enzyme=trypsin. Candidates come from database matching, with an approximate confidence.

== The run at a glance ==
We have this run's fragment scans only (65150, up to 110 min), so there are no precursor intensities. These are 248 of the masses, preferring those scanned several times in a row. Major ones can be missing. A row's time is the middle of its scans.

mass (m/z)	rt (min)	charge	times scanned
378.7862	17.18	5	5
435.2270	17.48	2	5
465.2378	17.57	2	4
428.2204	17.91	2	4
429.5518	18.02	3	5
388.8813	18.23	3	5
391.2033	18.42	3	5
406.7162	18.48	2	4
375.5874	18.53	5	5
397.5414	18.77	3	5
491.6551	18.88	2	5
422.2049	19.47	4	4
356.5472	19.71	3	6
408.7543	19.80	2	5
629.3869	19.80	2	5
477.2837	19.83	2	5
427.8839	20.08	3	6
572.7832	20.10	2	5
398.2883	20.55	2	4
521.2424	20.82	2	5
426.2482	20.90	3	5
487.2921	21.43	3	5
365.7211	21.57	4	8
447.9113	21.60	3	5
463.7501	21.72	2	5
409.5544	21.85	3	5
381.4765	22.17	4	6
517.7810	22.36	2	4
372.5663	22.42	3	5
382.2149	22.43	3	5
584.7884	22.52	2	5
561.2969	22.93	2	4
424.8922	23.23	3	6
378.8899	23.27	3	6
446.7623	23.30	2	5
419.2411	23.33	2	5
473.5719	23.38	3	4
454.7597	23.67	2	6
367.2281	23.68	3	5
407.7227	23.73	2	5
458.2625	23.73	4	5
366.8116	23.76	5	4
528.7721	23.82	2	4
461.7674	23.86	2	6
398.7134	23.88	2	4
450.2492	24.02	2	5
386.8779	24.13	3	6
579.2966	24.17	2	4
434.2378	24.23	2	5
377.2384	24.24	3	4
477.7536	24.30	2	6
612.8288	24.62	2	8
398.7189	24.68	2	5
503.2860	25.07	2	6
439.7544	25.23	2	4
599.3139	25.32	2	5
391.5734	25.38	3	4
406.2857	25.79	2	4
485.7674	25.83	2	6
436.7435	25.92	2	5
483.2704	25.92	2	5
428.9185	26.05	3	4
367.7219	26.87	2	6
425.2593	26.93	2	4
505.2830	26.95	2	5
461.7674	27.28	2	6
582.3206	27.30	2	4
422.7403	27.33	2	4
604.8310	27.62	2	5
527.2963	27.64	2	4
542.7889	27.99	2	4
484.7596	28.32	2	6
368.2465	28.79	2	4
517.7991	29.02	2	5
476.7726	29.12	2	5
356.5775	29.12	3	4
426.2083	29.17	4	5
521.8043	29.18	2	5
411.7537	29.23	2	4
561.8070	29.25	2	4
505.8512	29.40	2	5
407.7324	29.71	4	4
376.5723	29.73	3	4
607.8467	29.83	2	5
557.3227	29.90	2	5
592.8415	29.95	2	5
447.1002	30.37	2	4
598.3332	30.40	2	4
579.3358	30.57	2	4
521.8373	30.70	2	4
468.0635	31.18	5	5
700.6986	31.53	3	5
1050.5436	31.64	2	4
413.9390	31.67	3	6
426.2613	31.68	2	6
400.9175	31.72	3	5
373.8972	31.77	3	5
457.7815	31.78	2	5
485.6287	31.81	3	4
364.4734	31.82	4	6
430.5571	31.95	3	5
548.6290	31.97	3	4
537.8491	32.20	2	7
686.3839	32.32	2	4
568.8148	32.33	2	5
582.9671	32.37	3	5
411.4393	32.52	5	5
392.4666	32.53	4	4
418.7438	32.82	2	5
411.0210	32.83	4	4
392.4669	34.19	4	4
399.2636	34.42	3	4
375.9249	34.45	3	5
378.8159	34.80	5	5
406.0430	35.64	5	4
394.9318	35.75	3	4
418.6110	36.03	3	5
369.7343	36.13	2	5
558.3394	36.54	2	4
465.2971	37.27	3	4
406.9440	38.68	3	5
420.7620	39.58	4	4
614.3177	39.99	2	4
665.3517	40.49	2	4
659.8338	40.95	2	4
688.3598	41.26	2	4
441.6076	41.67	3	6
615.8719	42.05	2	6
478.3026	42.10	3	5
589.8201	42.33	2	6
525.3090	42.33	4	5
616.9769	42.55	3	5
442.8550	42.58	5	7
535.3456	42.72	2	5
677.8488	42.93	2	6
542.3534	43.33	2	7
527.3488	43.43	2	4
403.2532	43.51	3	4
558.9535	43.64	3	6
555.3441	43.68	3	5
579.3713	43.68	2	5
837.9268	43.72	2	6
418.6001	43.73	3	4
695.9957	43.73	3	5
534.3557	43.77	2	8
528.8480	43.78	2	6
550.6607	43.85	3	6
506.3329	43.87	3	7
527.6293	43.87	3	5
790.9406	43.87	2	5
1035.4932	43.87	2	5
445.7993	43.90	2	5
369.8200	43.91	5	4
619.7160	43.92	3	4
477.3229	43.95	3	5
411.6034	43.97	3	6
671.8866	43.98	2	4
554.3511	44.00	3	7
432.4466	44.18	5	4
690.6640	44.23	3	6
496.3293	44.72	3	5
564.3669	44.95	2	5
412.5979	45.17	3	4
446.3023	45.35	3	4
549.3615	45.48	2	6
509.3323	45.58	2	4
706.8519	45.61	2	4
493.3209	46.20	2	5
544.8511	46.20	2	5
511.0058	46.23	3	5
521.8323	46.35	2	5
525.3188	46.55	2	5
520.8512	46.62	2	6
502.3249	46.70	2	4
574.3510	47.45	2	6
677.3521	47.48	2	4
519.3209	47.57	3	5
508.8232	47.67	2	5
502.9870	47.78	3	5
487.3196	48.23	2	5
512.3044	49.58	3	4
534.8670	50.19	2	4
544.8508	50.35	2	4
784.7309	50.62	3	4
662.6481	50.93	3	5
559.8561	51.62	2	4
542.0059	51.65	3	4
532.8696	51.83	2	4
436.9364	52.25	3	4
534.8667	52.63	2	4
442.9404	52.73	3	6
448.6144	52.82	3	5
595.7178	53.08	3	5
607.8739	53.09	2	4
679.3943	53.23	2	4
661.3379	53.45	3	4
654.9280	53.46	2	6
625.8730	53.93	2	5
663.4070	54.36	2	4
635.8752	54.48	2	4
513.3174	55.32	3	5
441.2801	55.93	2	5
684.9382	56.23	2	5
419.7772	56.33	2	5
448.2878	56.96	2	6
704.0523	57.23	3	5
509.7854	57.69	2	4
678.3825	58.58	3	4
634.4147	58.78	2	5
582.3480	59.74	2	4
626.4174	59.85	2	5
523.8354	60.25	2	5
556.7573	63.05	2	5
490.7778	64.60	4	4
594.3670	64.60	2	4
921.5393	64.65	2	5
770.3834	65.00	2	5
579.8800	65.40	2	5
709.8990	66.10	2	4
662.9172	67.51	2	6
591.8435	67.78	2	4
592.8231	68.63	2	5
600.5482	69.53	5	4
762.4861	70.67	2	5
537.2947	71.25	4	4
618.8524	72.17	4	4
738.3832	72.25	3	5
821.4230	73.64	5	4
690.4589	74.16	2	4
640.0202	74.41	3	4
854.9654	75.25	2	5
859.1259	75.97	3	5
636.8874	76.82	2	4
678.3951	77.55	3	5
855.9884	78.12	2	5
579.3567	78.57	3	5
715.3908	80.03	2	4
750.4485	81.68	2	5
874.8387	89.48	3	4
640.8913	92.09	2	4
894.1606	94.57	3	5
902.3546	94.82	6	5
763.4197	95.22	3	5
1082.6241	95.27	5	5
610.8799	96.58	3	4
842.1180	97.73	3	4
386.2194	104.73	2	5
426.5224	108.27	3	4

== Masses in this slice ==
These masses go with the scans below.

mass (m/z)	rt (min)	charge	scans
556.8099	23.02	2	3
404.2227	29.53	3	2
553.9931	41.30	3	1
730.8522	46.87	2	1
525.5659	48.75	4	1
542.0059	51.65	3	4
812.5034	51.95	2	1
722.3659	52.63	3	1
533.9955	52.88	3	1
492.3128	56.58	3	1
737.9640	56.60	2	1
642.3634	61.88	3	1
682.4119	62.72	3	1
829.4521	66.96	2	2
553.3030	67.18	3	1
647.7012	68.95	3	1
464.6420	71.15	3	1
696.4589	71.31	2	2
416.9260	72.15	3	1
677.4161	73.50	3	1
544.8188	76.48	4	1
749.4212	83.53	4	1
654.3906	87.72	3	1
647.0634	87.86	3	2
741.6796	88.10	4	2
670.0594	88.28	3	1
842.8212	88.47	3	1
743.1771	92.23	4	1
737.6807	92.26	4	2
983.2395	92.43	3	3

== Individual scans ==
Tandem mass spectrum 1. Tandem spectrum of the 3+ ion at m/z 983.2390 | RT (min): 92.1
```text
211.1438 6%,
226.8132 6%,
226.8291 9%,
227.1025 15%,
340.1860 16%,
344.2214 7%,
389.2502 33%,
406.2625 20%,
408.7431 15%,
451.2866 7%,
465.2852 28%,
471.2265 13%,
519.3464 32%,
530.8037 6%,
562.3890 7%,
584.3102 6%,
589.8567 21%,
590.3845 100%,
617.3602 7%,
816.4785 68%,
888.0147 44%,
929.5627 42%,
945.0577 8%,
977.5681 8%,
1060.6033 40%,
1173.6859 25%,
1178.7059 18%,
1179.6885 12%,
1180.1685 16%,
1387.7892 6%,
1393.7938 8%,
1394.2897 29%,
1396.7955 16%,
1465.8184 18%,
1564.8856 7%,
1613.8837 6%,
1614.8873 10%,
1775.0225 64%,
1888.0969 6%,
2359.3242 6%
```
Proposed peptide: (tmtpro)-TLAPEIMIPLVATDK(tmtpro)ELDTLR
Conf.: 99%
Marked peaks:
389.2502	y3+
617.3602	y5+
1178.7059	y7+
589.8567	y7++
1465.8184	y10+
1564.8856	y11+
1775.0225	y13+
888.0147	y13++
1888.0969	y14+
406.2625	b1+
519.3464	b2+
590.3845	b3+
816.4785	b5+
929.5627	b6+
1060.6033	b7+
1173.6859	b8+
562.3890	a3+
977.5681	precursor-NH3+++
211.1438	int(IP)
227.1025	int(PE)
340.1860	int(PEI)
471.2265	int(PEIM)
584.3102	int(PEIMI)

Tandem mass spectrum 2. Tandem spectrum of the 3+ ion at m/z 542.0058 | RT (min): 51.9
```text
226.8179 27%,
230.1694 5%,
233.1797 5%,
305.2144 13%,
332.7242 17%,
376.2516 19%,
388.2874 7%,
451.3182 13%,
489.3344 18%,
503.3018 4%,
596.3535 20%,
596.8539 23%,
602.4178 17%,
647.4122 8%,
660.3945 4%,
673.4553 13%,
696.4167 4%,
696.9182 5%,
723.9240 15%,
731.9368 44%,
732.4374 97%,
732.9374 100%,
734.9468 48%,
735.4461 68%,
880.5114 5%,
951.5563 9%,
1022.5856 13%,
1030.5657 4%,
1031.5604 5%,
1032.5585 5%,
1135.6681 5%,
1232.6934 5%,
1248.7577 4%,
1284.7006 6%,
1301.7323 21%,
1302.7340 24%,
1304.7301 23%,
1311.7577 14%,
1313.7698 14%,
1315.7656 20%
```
Proposed peptide: (tmtpro)-ALIAASEGRK(tmtpro)
Conf.: 99%
Marked peaks:
451.3182	y1+
332.7242	y3++
880.5114	y5+
951.5563	y6+
1022.5856	y7+
1135.6681	y8+
1248.7577	y9+
376.2516	b1+
489.3344	b2+
602.4178	b3+
673.4553	b4+
647.4122	y3-NH3+
305.2144	whole tag

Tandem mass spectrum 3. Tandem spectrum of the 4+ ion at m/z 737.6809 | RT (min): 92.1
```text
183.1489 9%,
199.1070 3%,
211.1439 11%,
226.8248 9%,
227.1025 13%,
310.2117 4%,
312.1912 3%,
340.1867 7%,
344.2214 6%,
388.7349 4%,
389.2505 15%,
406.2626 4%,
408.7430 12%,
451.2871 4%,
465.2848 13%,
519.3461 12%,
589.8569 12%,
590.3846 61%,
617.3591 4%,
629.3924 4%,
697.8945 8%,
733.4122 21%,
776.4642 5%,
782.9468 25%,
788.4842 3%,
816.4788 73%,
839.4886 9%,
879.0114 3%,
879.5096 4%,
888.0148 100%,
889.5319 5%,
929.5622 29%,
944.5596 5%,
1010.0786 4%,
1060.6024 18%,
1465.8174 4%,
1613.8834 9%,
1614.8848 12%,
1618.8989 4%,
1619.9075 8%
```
The same neutral mass as scan 1, at another charge and at about the same time. Recurring here: that scan's b5+, b6+, b7+, y3+, y5+, y7++, y10+ and y13++.
Proposed peptide: (tmtpro)-TLAPEIMIPLVATDK(tmtpro)ELDTLR
Conf.: 99%
Marked peaks:
389.2505	y3+
617.3591	y5+
589.8569	y7++
697.8945	y9++
1465.8174	y10+
733.4122	y10++
782.9468	y11++
839.4886	y12++
888.0148	y13++
944.5596	y14++
1010.0786	y15++
406.2626	b1+
519.3461	b2+
590.3846	b3+
816.4788	b5+
929.5622	b6+
1060.6024	b7+
879.0114	y13-H2O++
879.5096	y13-NH3++
788.4842	a5+
183.1489	int(IP-CO)
199.1070	int(PE-CO)
211.1439	int(IP)
227.1025	int(PE)
310.2117	int(PLV)
340.1867	int(PEI)

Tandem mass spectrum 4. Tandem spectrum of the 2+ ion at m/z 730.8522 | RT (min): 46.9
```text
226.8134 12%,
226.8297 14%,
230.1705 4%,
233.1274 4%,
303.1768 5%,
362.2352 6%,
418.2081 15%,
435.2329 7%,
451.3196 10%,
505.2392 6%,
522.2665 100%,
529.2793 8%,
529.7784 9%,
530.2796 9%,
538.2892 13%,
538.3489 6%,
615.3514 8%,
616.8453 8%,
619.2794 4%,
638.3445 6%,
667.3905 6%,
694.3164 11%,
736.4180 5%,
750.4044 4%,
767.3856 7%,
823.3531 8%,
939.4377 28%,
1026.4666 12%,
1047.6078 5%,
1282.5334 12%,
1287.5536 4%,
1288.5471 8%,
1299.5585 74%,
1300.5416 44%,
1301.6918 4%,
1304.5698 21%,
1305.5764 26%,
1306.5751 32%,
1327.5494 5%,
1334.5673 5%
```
Proposed peptide: (tmtpro)-GFEEGDSPYR
Conf.: 99%
Marked peaks:
435.2329	y3+
522.2665	y4+
694.3164	y6+
823.3531	y7+
362.2352	b1+
638.3445	b3+
767.3856	b4+
939.4377	b6+
1026.4666	b7+
418.2081	y3-NH3+
505.2392	y4-NH3+
619.2794	y5-H2O+

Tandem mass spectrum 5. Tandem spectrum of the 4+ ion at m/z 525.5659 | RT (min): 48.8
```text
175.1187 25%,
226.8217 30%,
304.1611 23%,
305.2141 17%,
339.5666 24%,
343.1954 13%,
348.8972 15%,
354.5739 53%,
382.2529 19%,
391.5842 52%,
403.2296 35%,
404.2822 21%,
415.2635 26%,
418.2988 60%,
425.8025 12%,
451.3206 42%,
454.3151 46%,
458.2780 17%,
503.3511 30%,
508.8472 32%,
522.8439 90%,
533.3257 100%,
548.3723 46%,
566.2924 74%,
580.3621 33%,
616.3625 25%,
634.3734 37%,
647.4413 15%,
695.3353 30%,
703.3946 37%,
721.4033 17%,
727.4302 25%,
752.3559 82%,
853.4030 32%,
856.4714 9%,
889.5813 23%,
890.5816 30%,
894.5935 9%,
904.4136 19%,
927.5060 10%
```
Proposed peptide: (tmtpro)-LK(tmtpro)GHQAEFEK(tmtpro)
Conf.: 99%
Marked peaks:
451.3206	y1+
580.3621	y2+
727.4302	y3+
856.4714	y4+
927.5060	y5+
418.2988	b1+
425.8025	b2++
454.3151	b3++
522.8439	b4++
348.8972	b4+++
391.5842	b5+++
415.2635	b6+++
458.2780	b7+++
305.2141	whole tag

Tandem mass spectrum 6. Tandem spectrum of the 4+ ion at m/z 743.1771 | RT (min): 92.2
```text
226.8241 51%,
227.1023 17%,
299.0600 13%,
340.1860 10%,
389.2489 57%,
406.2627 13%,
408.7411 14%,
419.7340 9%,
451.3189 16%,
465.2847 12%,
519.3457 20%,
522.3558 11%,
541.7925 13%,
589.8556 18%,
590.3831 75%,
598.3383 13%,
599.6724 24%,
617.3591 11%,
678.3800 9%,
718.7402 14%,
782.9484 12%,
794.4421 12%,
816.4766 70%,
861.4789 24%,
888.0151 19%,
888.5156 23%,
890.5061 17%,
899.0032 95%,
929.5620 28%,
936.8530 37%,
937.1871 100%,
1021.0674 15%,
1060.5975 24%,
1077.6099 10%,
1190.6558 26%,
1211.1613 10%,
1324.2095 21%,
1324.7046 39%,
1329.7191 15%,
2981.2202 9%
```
Compared with scan 1, this peptide measures about 21.98 Da heavier. Recurring here: that scan's b2+, b3+, b5+, b6+, b7+, y3+, y5+ and y7++. Shifted by that mass, divided by the ion's charge: that scan's y13++ to 899.0032.
Proposed peptide: (tmtpro)-TLAPEIMIPLVATDK(tmtpro)ELDTLR, carrying a sodium ion in place of a proton (+21.982 Da) at an undetermined site
Conf.: 90%
Marked peaks:
389.2489	y3+
617.3591	y5+
589.8556	y7++
899.0032	y13++
599.6724	y13+++
1021.0674	y15++
1077.6099	y16++
718.7402	y16+++
1190.6558	y18++
406.2627	b1+
519.3457	b2+
590.3831	b3+
816.4766	b5+
929.5620	b6+
1060.5975	b7+
227.1023	int(PE)
340.1860	int(PEI)

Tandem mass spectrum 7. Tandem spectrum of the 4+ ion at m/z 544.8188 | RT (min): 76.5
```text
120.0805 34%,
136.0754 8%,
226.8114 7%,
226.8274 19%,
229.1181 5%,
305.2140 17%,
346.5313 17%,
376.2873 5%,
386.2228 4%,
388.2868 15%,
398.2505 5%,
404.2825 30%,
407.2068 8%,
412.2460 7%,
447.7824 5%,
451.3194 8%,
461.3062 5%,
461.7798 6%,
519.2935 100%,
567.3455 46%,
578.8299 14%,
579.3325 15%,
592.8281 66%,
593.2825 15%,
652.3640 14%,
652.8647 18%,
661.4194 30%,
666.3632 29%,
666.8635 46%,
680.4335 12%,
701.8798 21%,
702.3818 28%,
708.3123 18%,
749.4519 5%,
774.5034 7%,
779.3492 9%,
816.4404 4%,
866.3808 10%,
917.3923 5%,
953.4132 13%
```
Proposed peptide: no confident match

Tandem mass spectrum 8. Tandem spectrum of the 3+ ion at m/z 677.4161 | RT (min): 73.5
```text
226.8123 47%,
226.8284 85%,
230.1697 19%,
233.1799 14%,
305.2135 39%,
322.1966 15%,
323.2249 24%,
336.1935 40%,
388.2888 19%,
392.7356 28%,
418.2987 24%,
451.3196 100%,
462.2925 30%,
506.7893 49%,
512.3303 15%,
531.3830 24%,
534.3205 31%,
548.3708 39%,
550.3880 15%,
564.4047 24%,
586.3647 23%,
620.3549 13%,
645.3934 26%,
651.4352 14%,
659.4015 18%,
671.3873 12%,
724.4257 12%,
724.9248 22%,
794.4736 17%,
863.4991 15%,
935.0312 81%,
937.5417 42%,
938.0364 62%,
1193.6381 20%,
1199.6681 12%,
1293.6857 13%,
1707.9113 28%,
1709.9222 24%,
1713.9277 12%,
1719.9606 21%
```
Proposed peptide: (tmtpro)-TQHLIDLNVQLK(tmtpro)
Conf.: 70%
Other candidates: anything else - 30%
Marked peaks:
451.3196	y1+
564.4047	y2+
534.3205	b2+
336.1935	b3++
392.7356	b4++
506.7893	b6++
620.3549	b8++
305.2135	whole tag

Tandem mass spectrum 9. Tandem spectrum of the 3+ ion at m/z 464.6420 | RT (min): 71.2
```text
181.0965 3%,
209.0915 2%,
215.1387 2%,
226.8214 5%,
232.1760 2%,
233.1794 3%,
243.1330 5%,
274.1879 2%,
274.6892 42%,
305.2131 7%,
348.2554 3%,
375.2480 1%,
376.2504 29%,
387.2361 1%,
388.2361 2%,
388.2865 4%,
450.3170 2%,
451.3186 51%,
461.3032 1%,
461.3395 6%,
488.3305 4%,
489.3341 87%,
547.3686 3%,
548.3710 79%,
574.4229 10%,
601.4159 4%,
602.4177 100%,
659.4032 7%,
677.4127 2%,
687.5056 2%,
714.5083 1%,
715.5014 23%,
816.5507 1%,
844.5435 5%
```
Proposed peptide: (tmtpro)-ALILEPK(tmtpro)
Conf.: 99%
Marked peaks:
451.3186	y1+
548.3710	y2+
274.6892	y2++
677.4127	y3+
376.2504	b1+
489.3341	b2+
602.4177	b3+
715.5014	b4+
844.5435	b5+
659.4032	y3-H2O+
387.2361	y4-NH3++
348.2554	a1+
461.3395	a2+
574.4229	a3+
687.5056	a4+
816.5507	a5+
215.1387	int(LE-CO)
243.1330	int(LE)
305.2131	whole tag

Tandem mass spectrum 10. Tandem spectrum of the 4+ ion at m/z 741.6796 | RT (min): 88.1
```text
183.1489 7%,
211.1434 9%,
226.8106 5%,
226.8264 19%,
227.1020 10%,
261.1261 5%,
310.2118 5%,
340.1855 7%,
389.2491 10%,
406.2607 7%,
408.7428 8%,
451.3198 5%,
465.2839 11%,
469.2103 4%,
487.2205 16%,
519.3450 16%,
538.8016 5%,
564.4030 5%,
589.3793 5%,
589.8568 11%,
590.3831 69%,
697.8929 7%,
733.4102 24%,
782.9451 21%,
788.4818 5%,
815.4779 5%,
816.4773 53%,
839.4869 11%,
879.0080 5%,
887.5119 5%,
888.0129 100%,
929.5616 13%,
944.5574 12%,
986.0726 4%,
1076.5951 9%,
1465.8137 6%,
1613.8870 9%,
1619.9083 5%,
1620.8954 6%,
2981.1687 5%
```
Compared with scan 1, this peptide measures about 15.99 Da heavier. Recurring here: that scan's b2+, b3+, b5+, b6+, y3+, y7++, y10+ and y13++. Moved by the same mass: scan 1's b7+ to 1076.5951.
Proposed peptide: (tmtpro)-TLAPEIM(ox)IPLVATDK(tmtpro)ELDTLR
Conf.: 99%
Marked peaks:
389.2491	y3+
589.8568	y7++
697.8929	y9++
1465.8137	y10+
733.4102	y10++
782.9451	y11++
839.4869	y12++
888.0129	y13++
944.5574	y14++
406.2607	b1+
519.3450	b2+
590.3831	b3+
816.4773	b5+
929.5616	b6+
1076.5951	b7+
879.0080	y13-H2O++
788.4818	a5+
183.1489	int(IP-CO)
211.1434	int(IP)
227.1020	int(PE)
261.1261	int(IM(ox))
310.2118	int(PLV)
340.1855	int(PEI)
487.2205	int(PEIM(ox))

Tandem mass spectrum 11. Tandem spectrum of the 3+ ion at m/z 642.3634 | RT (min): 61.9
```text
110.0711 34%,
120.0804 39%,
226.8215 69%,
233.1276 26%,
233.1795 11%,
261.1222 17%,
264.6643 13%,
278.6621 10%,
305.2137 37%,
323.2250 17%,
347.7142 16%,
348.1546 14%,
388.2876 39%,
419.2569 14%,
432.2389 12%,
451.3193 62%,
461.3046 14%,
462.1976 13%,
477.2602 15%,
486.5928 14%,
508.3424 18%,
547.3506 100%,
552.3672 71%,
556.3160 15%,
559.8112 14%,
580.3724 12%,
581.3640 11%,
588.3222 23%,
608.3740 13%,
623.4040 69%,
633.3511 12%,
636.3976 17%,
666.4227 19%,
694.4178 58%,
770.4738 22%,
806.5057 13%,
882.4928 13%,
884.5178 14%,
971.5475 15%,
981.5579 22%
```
Proposed peptide: NK(tmtpro)FPYSNFATK(tmtpro)
Conf.: 99%
Marked peaks:
451.3193	y1+
552.3672	y2+
623.4040	y3+
770.4738	y4+
884.5178	y5+
971.5475	y6+
547.3506	b2+
694.4178	b3+
347.7142	b3++
666.4227	a3+
233.1276	int(PY-CO)
261.1222	int(PY)
348.1546	int(PYS)
462.1976	int(PYSN)
120.0804	immonium F
305.2137	whole tag

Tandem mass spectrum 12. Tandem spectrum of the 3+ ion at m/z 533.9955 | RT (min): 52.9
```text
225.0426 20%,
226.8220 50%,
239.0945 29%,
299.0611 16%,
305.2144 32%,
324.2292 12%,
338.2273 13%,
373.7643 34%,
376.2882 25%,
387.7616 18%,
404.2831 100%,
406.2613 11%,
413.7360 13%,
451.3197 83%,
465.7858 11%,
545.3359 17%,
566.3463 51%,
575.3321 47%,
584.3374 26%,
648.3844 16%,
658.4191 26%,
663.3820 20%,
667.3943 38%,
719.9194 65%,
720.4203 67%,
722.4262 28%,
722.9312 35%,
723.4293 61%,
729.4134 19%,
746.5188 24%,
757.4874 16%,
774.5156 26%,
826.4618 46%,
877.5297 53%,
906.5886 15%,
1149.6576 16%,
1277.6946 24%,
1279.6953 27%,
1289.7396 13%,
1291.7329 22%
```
Proposed peptide: (tmtpro)-RTLVPYDK(tmtpro)
Conf.: 95%
Marked peaks:
451.3197	y1+
566.3463	y2+
729.4134	y3+
826.4618	y4+
413.7360	y4++
338.2273	b3++
774.5156	b4+
387.7616	b4++
1149.6576	b7+
575.3321	b7++
545.3359	b2-NH3+
658.4191	b3-NH3+
757.4874	b4-NH3+
746.5188	a4+
305.2144	whole tag

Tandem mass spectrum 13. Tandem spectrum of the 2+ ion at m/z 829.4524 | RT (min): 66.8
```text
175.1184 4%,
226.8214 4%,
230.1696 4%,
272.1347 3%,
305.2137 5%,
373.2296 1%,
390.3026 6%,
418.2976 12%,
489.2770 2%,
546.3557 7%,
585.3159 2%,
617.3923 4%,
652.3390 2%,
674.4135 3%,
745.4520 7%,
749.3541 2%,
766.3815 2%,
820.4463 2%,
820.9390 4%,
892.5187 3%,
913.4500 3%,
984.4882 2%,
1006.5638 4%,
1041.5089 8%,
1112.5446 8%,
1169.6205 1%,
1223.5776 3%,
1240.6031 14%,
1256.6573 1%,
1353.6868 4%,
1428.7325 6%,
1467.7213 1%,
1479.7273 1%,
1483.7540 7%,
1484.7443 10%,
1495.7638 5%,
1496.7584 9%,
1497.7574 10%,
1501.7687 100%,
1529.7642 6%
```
Proposed peptide: (tmtpro)-LQAGAFNYSLNR
Conf.: 99%
Marked peaks:
175.1184	y1+
489.2770	y4+
652.3390	y5+
766.3815	y6+
913.4500	y7+
984.4882	y8+
1041.5089	y9+
1112.5446	y10+
1240.6031	y11+
418.2976	b1+
546.3557	b2+
617.3923	b3+
674.4135	b4+
745.4520	b5+
892.5187	b6+
1006.5638	b7+
1169.6205	b8+
1256.6573	b9+
272.1347	y2-NH3+
749.3541	y6-NH3+
1223.5776	y11-NH3+
390.3026	a1+
820.4463	precursor-H2O++
820.9390	precursor-NH3++
305.2137	whole tag

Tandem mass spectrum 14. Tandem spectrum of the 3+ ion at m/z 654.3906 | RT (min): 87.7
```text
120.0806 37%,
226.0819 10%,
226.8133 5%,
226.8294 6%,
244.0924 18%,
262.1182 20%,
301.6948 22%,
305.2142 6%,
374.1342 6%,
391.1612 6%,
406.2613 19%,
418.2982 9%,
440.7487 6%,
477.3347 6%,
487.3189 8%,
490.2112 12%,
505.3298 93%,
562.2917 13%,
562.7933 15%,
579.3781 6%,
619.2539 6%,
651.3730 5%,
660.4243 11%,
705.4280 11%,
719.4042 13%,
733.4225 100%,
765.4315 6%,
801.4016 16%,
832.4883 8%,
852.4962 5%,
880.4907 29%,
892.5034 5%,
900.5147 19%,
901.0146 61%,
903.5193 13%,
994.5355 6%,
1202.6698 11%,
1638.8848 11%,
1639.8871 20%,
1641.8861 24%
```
Proposed peptide: (tmtpro)-LIEVPVEYIAGK(tmtpro), carrying a sodium ion in place of a proton (+21.982 Da) at an undetermined site
Conf.: 30%
Other candidates: anything else - 70%
Marked peaks:
579.3781	y3+
1202.6698	y8+
651.3730	y9++
418.2982	b1+
660.4243	b3+
305.2142	whole tag

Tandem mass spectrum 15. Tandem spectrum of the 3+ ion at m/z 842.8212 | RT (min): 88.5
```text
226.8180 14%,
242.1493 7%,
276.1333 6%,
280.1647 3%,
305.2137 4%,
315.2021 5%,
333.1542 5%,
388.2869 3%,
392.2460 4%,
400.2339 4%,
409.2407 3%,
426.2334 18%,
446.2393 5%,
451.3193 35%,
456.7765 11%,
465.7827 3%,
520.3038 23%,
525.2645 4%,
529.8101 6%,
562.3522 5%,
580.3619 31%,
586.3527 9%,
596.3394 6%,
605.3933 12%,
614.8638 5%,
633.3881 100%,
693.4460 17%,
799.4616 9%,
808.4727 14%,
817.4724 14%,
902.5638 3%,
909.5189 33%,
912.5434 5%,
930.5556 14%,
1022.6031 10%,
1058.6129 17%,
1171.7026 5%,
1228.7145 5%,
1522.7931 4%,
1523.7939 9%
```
Proposed peptide: (tmtpro)-SQIPSLQLGFQITDLEK(tmtpro) picked at isotope +1
Conf.: 99%
Marked peaks:
451.3193	y1+
580.3619	y2+
693.4460	y3+
808.4727	y4+
909.5189	y5+
1022.6031	y6+
392.2460	b1+
520.3038	b2+
633.3881	b3+
817.4724	b5+
930.5556	b6+
1058.6129	b7+
1171.7026	b8+
1228.7145	b9+
562.3522	y2-H2O+
799.4616	b5-H2O+
912.5434	b6-H2O+
605.3933	a3+
902.5638	a6+
242.1493	int(QI)
276.1333	int(FQ)
333.1542	int(GFQ)
426.2334	int(QIPS)
446.2393	int(QLGF)
596.3394	int(PSLQLG)
305.2137	whole tag

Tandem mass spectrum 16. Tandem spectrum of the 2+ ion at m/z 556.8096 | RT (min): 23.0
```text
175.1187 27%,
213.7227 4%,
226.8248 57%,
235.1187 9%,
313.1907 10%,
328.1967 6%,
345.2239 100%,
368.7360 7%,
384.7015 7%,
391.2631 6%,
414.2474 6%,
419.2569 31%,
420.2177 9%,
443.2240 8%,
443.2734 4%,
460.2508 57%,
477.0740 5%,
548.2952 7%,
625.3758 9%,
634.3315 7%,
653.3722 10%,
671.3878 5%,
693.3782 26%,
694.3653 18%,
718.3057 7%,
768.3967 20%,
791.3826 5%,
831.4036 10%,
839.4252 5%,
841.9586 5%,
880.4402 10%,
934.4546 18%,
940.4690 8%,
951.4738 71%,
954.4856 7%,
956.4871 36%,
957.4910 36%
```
Proposed peptide: (tmtpro)-NPHN(deam)AVR
Conf.: 98%
Marked peaks:
175.1187	y1+
345.2239	y3+
460.2508	y4+
694.3653	y6+
419.2569	b1+
653.3722	b3+
768.3967	b4+
384.7015	b4++
839.4252	b5+
420.2177	b5++
328.1967	y3-NH3+
443.2240	y4-NH3+
391.2631	a1+
625.3758	a3+
548.2952	precursor-NH3++
235.1187	int(PH)

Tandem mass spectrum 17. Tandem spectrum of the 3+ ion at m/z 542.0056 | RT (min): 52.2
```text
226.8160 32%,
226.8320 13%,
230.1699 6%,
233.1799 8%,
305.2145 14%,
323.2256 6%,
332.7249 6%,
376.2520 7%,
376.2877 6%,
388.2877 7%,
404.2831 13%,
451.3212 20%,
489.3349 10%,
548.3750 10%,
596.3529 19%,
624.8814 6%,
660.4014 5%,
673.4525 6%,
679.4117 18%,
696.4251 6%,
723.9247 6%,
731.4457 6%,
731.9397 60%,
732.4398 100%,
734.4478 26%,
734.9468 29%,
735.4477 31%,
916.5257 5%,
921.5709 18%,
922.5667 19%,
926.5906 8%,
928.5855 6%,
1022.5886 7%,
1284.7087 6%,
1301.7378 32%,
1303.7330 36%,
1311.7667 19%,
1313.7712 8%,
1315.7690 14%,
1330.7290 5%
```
The same precursor as scan 2 and at about the same time. Recurring here: scan 2's b1+, b2+, b4+, y1+, y3++ and y7+.
Proposed peptide: (tmtpro)-ALIAASEGRK(tmtpro)
Conf.: 90%
Marked peaks:
451.3212	y1+
332.7249	y3++
1022.5886	y7+
624.8814	y9++
376.2520	b1+
489.3349	b2+
673.4525	b4+
305.2145	whole tag

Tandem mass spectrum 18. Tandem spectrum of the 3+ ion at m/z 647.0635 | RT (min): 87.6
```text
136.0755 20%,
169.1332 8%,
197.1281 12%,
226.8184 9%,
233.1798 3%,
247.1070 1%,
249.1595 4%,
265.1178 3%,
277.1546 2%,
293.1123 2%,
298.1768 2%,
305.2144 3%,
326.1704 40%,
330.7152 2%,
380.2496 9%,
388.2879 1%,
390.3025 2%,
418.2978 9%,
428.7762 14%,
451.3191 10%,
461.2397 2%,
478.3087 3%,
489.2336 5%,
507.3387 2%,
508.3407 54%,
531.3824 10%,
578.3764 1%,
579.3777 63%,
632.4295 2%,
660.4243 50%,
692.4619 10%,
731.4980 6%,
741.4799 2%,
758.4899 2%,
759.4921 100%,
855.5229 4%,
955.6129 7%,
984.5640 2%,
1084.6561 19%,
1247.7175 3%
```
Proposed peptide: (tmtpro)-LIEVPVEYIAGK(tmtpro)
Conf.: 99%
Marked peaks:
451.3191	y1+
508.3407	y2+
579.3777	y3+
692.4619	y4+
855.5229	y5+
984.5640	y6+
418.2978	b1+
531.3824	b2+
660.4243	b3+
759.4921	b4+
955.6129	b6+
1084.6561	b7+
1247.7175	b8+
741.4799	b4-H2O+
390.3025	a1+
632.4295	a3+
731.4980	a4+
169.1332	int(VP-CO)
197.1281	int(VP)
249.1595	int(YI-CO)
265.1178	int(EY-CO)
277.1546	int(YI)
293.1123	int(EY)
326.1704	int(EVP)
489.2336	int(PVEY)
136.0755	immonium Y
305.2144	whole tag

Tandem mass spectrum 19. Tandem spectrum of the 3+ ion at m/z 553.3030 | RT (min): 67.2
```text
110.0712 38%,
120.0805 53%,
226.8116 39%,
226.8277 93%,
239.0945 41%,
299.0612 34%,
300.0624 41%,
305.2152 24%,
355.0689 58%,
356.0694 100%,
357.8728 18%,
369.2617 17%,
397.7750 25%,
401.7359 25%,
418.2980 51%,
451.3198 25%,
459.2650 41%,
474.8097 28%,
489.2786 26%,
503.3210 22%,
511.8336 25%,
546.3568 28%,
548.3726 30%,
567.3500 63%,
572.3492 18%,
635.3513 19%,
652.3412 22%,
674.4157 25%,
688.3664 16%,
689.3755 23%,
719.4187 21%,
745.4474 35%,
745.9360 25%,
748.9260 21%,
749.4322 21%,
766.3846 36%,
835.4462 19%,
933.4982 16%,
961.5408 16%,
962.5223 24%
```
Same neutral mass as scan 13, in a different charge state and at about the same time. The peaks in common include that scan's b1+, b2+, b4+, b5+, y4+, y5+ and y6+.
Proposed peptide: (tmtpro)-LQAGAFNYSLNR
Conf.: 99%
Marked peaks:
489.2786	y4+
652.3412	y5+
766.3846	y6+
418.2980	b1+
546.3568	b2+
674.4157	b4+
745.4474	b5+
120.0805	immonium F
305.2152	whole tag

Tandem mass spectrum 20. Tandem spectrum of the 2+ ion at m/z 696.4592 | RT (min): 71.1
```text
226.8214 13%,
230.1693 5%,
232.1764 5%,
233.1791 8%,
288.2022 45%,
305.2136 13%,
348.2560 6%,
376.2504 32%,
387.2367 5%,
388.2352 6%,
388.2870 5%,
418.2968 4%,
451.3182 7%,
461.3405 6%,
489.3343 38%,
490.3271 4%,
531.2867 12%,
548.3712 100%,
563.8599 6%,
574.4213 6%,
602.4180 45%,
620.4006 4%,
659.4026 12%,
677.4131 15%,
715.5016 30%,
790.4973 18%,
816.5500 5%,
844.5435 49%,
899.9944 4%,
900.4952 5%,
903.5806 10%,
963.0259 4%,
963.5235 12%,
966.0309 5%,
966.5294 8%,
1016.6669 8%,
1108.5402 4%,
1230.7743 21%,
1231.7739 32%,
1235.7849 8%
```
The same neutral mass as scan 9, at another charge and at about the same time. Recurring here: that scan's b1+, b2+, b3+, b4+, b5+, y1+, y2+ and y3+.
Proposed peptide: (tmtpro)-ALILEPK(tmtpro)
Conf.: 99%
Marked peaks:
451.3182	y1+
548.3712	y2+
677.4131	y3+
790.4973	y4+
903.5806	y5+
1016.6669	y6+
376.2504	b1+
489.3343	b2+
602.4180	b3+
715.5016	b4+
844.5435	b5+
659.4026	y3-H2O+
387.2367	y4-NH3++
348.2560	a1+
461.3405	a2+
574.4213	a3+
816.5500	a5+
305.2136	whole tag

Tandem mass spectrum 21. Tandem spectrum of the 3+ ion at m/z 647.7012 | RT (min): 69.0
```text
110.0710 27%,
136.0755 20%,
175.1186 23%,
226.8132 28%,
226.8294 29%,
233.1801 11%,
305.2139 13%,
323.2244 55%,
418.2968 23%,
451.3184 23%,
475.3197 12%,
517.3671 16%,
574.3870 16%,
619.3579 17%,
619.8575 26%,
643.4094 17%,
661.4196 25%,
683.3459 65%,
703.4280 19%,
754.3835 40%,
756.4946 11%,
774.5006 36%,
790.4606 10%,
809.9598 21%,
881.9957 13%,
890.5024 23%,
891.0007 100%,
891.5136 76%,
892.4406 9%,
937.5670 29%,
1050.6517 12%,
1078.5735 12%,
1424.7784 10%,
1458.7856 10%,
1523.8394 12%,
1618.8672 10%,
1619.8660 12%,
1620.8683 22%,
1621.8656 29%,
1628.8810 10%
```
Proposed peptide: (tmtpro)-VAVSLYLHAPEQPGR
Conf.: 99%
Marked peaks:
175.1186	y1+
683.3459	y6+
754.3835	y7+
475.3197	b2+
574.3870	b3+
661.4196	b4+
774.5006	b5+
937.5670	b6+
1050.6517	b7+
643.4094	b4-H2O+
756.4946	b5-H2O+
110.0710	immonium H
136.0755	immonium Y
305.2139	whole tag

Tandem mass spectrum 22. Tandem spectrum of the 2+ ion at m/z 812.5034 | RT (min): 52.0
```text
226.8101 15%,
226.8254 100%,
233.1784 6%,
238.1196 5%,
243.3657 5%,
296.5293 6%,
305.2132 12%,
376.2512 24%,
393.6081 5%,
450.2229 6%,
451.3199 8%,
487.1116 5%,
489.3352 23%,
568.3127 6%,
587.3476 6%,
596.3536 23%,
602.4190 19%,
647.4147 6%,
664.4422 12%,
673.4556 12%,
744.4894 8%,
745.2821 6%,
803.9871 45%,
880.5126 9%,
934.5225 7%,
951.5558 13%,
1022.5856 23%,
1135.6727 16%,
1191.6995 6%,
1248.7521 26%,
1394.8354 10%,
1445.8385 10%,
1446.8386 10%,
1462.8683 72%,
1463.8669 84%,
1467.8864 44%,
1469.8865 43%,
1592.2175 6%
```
The same neutral mass as scan 17, in a different charge state and at about the same time. Shared peaks include scan 17's b1+, b2+, b4+, y1+ and y7+.
Proposed peptide: (tmtpro)-ALIAASEGRK(tmtpro)
Conf.: 99%
Marked peaks:
451.3199	y1+
664.4422	y3+
880.5126	y5+
951.5558	y6+
1022.5856	y7+
1135.6727	y8+
1248.7521	y9+
376.2512	b1+
489.3352	b2+
602.4190	b3+
673.4556	b4+
744.4894	b5+
587.3476	b9++
647.4147	y3-NH3+
934.5225	y6-NH3+
803.9871	precursor-NH3++
305.2132	whole tag

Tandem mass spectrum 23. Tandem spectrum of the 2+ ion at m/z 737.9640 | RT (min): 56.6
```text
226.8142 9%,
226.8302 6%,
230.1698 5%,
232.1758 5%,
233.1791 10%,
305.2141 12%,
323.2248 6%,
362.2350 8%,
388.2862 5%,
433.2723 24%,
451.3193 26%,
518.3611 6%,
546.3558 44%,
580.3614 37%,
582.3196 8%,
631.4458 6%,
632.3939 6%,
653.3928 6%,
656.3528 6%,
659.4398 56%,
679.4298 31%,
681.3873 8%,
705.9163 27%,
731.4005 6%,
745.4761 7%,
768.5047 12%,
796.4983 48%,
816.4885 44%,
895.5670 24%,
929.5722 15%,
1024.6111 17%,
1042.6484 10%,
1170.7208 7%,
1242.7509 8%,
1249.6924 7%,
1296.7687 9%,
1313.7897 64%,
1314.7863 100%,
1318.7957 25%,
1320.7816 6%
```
Proposed peptide: (tmtpro)-GALLHVEK(tmtpro)
Conf.: 99%
Marked peaks:
451.3193	y1+
580.3614	y2+
679.4298	y3+
816.4885	y4+
929.5722	y5+
1042.6484	y6+
362.2350	b1+
433.2723	b2+
546.3558	b3+
659.4398	b4+
796.4983	b5+
895.5670	b6+
1024.6111	b7+
518.3611	a3+
631.4458	a4+
768.5047	a5+
305.2141	whole tag

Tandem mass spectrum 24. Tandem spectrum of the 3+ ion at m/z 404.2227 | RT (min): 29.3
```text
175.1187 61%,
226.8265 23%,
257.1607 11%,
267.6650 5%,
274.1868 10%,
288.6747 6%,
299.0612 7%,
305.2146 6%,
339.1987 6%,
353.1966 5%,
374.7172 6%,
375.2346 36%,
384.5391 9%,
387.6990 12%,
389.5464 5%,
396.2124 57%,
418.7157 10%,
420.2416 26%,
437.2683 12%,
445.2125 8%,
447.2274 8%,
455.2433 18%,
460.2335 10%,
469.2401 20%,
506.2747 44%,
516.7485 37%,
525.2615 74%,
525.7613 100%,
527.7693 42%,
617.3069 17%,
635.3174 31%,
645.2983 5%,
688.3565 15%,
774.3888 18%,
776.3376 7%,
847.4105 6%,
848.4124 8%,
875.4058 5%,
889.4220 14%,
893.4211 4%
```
Proposed peptide: (tmtpro)-DREMTVR
Conf.: 99%
Marked peaks:
175.1187	y1+
274.1868	y2+
375.2346	y3+
506.2747	y4+
635.3174	y5+
396.2124	y6++
420.2416	b1+
288.6747	b2++
353.1966	b3++
418.7157	b4++
469.2401	b5++
257.1607	y2-NH3+
617.3069	y5-H2O+
774.3888	y6-NH3+
387.6990	y6-NH3++
688.3565	b3-NH3+
460.2335	b5-H2O++
305.2146	whole tag

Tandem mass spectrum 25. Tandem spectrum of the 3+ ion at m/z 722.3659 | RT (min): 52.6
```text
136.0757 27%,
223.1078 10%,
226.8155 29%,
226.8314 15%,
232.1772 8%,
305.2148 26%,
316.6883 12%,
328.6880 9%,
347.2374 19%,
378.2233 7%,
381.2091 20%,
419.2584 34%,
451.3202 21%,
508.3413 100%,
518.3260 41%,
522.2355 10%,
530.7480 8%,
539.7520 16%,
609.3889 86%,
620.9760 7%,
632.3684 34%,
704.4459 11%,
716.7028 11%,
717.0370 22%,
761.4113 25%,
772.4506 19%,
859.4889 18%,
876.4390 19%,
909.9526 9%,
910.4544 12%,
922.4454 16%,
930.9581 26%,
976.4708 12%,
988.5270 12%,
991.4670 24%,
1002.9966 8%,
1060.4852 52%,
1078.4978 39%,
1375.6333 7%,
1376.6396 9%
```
Proposed peptide: (tmtpro)-NVNEDDSVESYTGK(tmtpro)
Conf.: 99%
Marked peaks:
451.3202	y1+
508.3413	y2+
609.3889	y3+
772.4506	y4+
859.4889	y5+
988.5270	y6+
419.2584	b1+
518.3260	b2+
632.3684	b3+
761.4113	b4+
876.4390	b5+
991.4670	b6+
1078.4978	b7+
1060.4852	b7-H2O+
1375.6333	b10-H2O+
136.0757	immonium Y
305.2148	whole tag
1376.6396	b10-H2O+ isotope

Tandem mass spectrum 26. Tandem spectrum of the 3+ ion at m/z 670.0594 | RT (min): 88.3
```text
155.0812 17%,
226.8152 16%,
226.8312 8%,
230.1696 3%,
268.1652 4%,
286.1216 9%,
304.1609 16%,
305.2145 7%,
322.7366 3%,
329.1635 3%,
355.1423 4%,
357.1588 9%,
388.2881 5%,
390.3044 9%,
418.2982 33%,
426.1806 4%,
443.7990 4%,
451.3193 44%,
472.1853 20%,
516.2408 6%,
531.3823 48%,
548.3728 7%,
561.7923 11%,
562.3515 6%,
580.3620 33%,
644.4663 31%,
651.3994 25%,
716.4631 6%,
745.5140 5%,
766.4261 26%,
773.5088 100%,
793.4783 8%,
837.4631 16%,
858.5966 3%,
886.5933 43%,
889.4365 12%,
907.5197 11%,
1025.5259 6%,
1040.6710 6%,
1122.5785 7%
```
Proposed peptide: (tmtpro)-ILIQ(deam)LPGMADAEK(tmtpro)
Conf.: 99%
Marked peaks:
451.3193	y1+
580.3620	y2+
651.3994	y3+
766.4261	y4+
837.4631	y5+
1025.5259	y7+
1122.5785	y8+
561.7923	y8++
418.2982	b1+
531.3823	b2+
644.4663	b3+
773.5088	b4+
886.5933	b5+
1040.6710	b7+
562.3515	y2-H2O+
390.3044	a1+
745.5140	a4+
858.5966	a5+
155.0812	int(PG)
268.1652	int(LPG)
286.1216	int(PGM)
357.1588	int(PGMA)
472.1853	int(PGMAD)
305.2145	whole tag

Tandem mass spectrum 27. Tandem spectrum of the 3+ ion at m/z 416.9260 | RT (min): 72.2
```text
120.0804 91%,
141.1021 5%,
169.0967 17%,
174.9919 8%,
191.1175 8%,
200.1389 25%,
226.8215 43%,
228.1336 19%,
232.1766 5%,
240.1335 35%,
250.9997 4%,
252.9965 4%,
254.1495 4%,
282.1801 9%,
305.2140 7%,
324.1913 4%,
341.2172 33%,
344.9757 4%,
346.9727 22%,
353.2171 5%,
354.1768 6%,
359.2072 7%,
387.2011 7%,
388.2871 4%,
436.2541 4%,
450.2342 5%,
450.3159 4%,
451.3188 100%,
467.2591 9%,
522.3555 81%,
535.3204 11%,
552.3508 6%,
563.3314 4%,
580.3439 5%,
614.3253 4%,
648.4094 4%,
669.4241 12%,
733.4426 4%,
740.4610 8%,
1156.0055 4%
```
Proposed peptide: NLLPAAFAK(tmtpro)
Conf.: 99%
Marked peaks:
451.3188	y1+
522.3555	y2+
669.4241	y3+
740.4610	y4+
228.1336	b2+
341.2172	b3+
580.3439	b6+
324.1913	b3-NH3+
200.1389	a2+
552.3508	a6+
141.1021	int(PA-CO)
169.0967	int(PA)
240.1335	int(PAA)
282.1801	int(LPA)
353.2171	int(LPAA)
387.2011	int(PAAF)
120.0804	immonium F
305.2140	whole tag

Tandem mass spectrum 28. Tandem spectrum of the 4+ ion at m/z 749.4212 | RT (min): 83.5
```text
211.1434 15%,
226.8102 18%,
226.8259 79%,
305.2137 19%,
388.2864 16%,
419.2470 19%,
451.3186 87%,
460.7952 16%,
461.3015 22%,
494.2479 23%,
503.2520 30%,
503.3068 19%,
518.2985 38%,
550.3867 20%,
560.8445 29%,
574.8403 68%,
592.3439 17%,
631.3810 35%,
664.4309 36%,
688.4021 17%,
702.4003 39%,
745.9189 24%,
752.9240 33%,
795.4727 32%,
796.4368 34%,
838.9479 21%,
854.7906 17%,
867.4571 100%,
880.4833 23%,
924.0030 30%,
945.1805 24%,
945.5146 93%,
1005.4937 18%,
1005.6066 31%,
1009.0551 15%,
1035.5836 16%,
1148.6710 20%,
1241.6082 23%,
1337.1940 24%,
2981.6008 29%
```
Proposed peptide: (tmtpro)-REQFLGLIGGESPAWEEALRK(tmtpro)
Conf.: 99%
Marked peaks:
451.3186	y1+
460.7952	y5++
702.4003	y9++
745.9189	y10++
838.9479	y12++
867.4571	y13++
924.0030	y14++
1009.0551	y16++
1035.5836	b6+
518.2985	b6++
1148.6710	b7+
574.8403	b7++
631.3810	b8++
688.4021	b10++
752.9240	b11++
796.4368	b12++
880.4833	b14++
305.2137	whole tag
Further peaks fit a co-eluting peptide: (tmtpro)-GVMENTSFAPLMNVK(tmtpro)/3 at m/z 749.41, with b2+ 461.3015, y2+ 550.3867, b3+ 592.3439, y3+ 664.4309, y4+ 795.4727, y6+ 1005.6066, b9+ 1241.6082

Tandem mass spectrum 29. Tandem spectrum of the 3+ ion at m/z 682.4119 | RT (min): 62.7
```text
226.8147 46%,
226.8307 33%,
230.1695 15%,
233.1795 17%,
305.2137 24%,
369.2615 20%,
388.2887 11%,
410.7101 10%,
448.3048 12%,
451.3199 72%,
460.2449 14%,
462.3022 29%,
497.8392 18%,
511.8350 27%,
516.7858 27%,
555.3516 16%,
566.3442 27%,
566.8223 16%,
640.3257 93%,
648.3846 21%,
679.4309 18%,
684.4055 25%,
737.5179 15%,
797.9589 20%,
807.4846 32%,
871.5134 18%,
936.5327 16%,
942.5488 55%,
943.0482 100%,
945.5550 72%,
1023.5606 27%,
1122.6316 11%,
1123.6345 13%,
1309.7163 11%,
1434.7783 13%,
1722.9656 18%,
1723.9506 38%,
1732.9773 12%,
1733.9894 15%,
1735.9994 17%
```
Proposed peptide: (tmtpro)-K(tmtpro)WVSEGALDK(tmtpro)
Conf.: 99%
Marked peaks:
451.3199	y1+
566.3442	y2+
679.4309	y3+
807.4846	y5+
936.5327	y6+
1023.5606	y7+
1122.6316	y8+
737.5179	b1+
369.2615	b1++
462.3022	b2++
511.8350	b3++
555.3516	b4++
648.3846	b6++
797.9589	b9++
305.2137	whole tag
1123.6345	y8+ isotope

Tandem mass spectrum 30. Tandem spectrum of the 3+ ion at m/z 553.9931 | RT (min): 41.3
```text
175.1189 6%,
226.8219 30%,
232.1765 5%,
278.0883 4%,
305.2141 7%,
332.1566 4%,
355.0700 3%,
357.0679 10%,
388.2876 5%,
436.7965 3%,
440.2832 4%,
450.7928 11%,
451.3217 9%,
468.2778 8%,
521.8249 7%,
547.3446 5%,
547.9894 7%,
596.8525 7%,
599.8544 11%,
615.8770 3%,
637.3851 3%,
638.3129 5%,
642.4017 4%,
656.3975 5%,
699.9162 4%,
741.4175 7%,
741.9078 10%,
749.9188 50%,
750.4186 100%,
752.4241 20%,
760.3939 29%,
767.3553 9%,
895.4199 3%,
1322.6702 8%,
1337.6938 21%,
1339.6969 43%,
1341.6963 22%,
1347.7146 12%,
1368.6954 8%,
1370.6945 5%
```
Proposed peptide: (tmtpro)-YK(tmtpro)PGSGISSR
Conf.: 99%
Marked peaks:
175.1189	y1+
760.3939	y8+
596.8525	y9++
468.2778	b1+
450.7928	b2++
599.8544	b6++
656.3975	b7++
699.9162	b8++
332.1566	y3-NH3+
440.2832	a1+
547.9894	precursor-H2O+++
305.2141	whole tag

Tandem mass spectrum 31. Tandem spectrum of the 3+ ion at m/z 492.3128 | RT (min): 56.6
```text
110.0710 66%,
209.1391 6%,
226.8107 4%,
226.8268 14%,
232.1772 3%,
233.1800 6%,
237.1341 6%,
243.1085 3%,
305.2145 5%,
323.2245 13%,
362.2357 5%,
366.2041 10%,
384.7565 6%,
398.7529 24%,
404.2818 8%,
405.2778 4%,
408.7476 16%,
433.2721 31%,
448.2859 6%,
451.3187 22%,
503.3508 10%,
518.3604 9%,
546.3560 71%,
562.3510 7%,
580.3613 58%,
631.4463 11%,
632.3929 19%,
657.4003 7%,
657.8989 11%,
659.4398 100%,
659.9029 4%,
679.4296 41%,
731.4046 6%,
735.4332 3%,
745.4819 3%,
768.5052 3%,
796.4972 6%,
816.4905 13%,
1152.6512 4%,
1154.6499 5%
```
The same neutral mass as scan 23, at another charge and at about the same time. The peaks in common include that scan's b2+, b3+, b4+, b5+, y1+, y2+, y3+ and y4+.
Proposed peptide: (tmtpro)-GALLHVEK(tmtpro)
Conf.: 99%
Marked peaks:
451.3187	y1+
580.3613	y2+
679.4296	y3+
816.4905	y4+
408.7476	y4++
362.2357	b1+
433.2721	b2+
546.3560	b3+
659.4398	b4+
796.4972	b5+
398.7529	b5++
448.2859	b6++
562.3510	y2-H2O+
405.2778	a2+
518.3604	a3+
631.4463	a4+
768.5052	a5+
209.1391	int(HV-CO)
237.1341	int(HV)
110.0710	immonium H
305.2145	whole tag

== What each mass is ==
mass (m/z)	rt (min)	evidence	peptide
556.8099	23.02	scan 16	(tmtpro)-NPHN(deam)AVR
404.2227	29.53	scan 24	(tmtpro)-DREMTVR
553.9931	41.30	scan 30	(tmtpro)-YK(tmtpro)PGSGISSR
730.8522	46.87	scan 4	(tmtpro)-GFEEGDSPYR
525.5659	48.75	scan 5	(tmtpro)-LK(tmtpro)GHQAEFEK(tmtpro)
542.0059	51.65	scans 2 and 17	(tmtpro)-ALIAASEGRK(tmtpro)
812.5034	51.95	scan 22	(tmtpro)-ALIAASEGRK(tmtpro)
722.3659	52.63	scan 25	(tmtpro)-NVNEDDSVESYTGK(tmtpro)
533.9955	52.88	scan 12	(tmtpro)-RTLVPYDK(tmtpro)
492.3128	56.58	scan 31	(tmtpro)-GALLHVEK(tmtpro)
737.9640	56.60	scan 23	(tmtpro)-GALLHVEK(tmtpro)
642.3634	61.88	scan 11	NK(tmtpro)FPYSNFATK(tmtpro)
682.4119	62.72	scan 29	(tmtpro)-K(tmtpro)WVSEGALDK(tmtpro)
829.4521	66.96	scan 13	(tmtpro)-LQAGAFNYSLNR
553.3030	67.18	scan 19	(tmtpro)-LQAGAFNYSLNR
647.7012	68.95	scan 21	(tmtpro)-VAVSLYLHAPEQPGR
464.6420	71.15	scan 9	(tmtpro)-ALILEPK(tmtpro)
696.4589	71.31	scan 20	(tmtpro)-ALILEPK(tmtpro)
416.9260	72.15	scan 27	NLLPAAFAK(tmtpro)
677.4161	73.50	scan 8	(tmtpro)-TQHLIDLNVQLK(tmtpro) (uncertain)
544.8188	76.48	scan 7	unknown
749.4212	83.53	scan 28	(tmtpro)-REQFLGLIGGESPAWEEALRK(tmtpro)
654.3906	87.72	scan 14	(tmtpro)-LIEVPVEYIAGK(tmtpro) and a sodium ion in place of a proton (+21.982 Da), position not fixed by the fragments (only a guess)
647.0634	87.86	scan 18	(tmtpro)-LIEVPVEYIAGK(tmtpro)
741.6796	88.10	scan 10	(tmtpro)-TLAPEIM(ox)IPLVATDK(tmtpro)ELDTLR
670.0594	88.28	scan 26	(tmtpro)-ILIQ(deam)LPGMADAEK(tmtpro)
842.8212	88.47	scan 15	(tmtpro)-SQIPSLQLGFQITDLEK(tmtpro) picked at isotope +1
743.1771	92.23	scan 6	(tmtpro)-TLAPEIMIPLVATDK(tmtpro)ELDTLR + a sodium ion in place of a proton (+21.982 Da) (site open)
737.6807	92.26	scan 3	(tmtpro)-TLAPEIMIPLVATDK(tmtpro)ELDTLR
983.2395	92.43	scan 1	(tmtpro)-TLAPEIMIPLVATDK(tmtpro)ELDTLR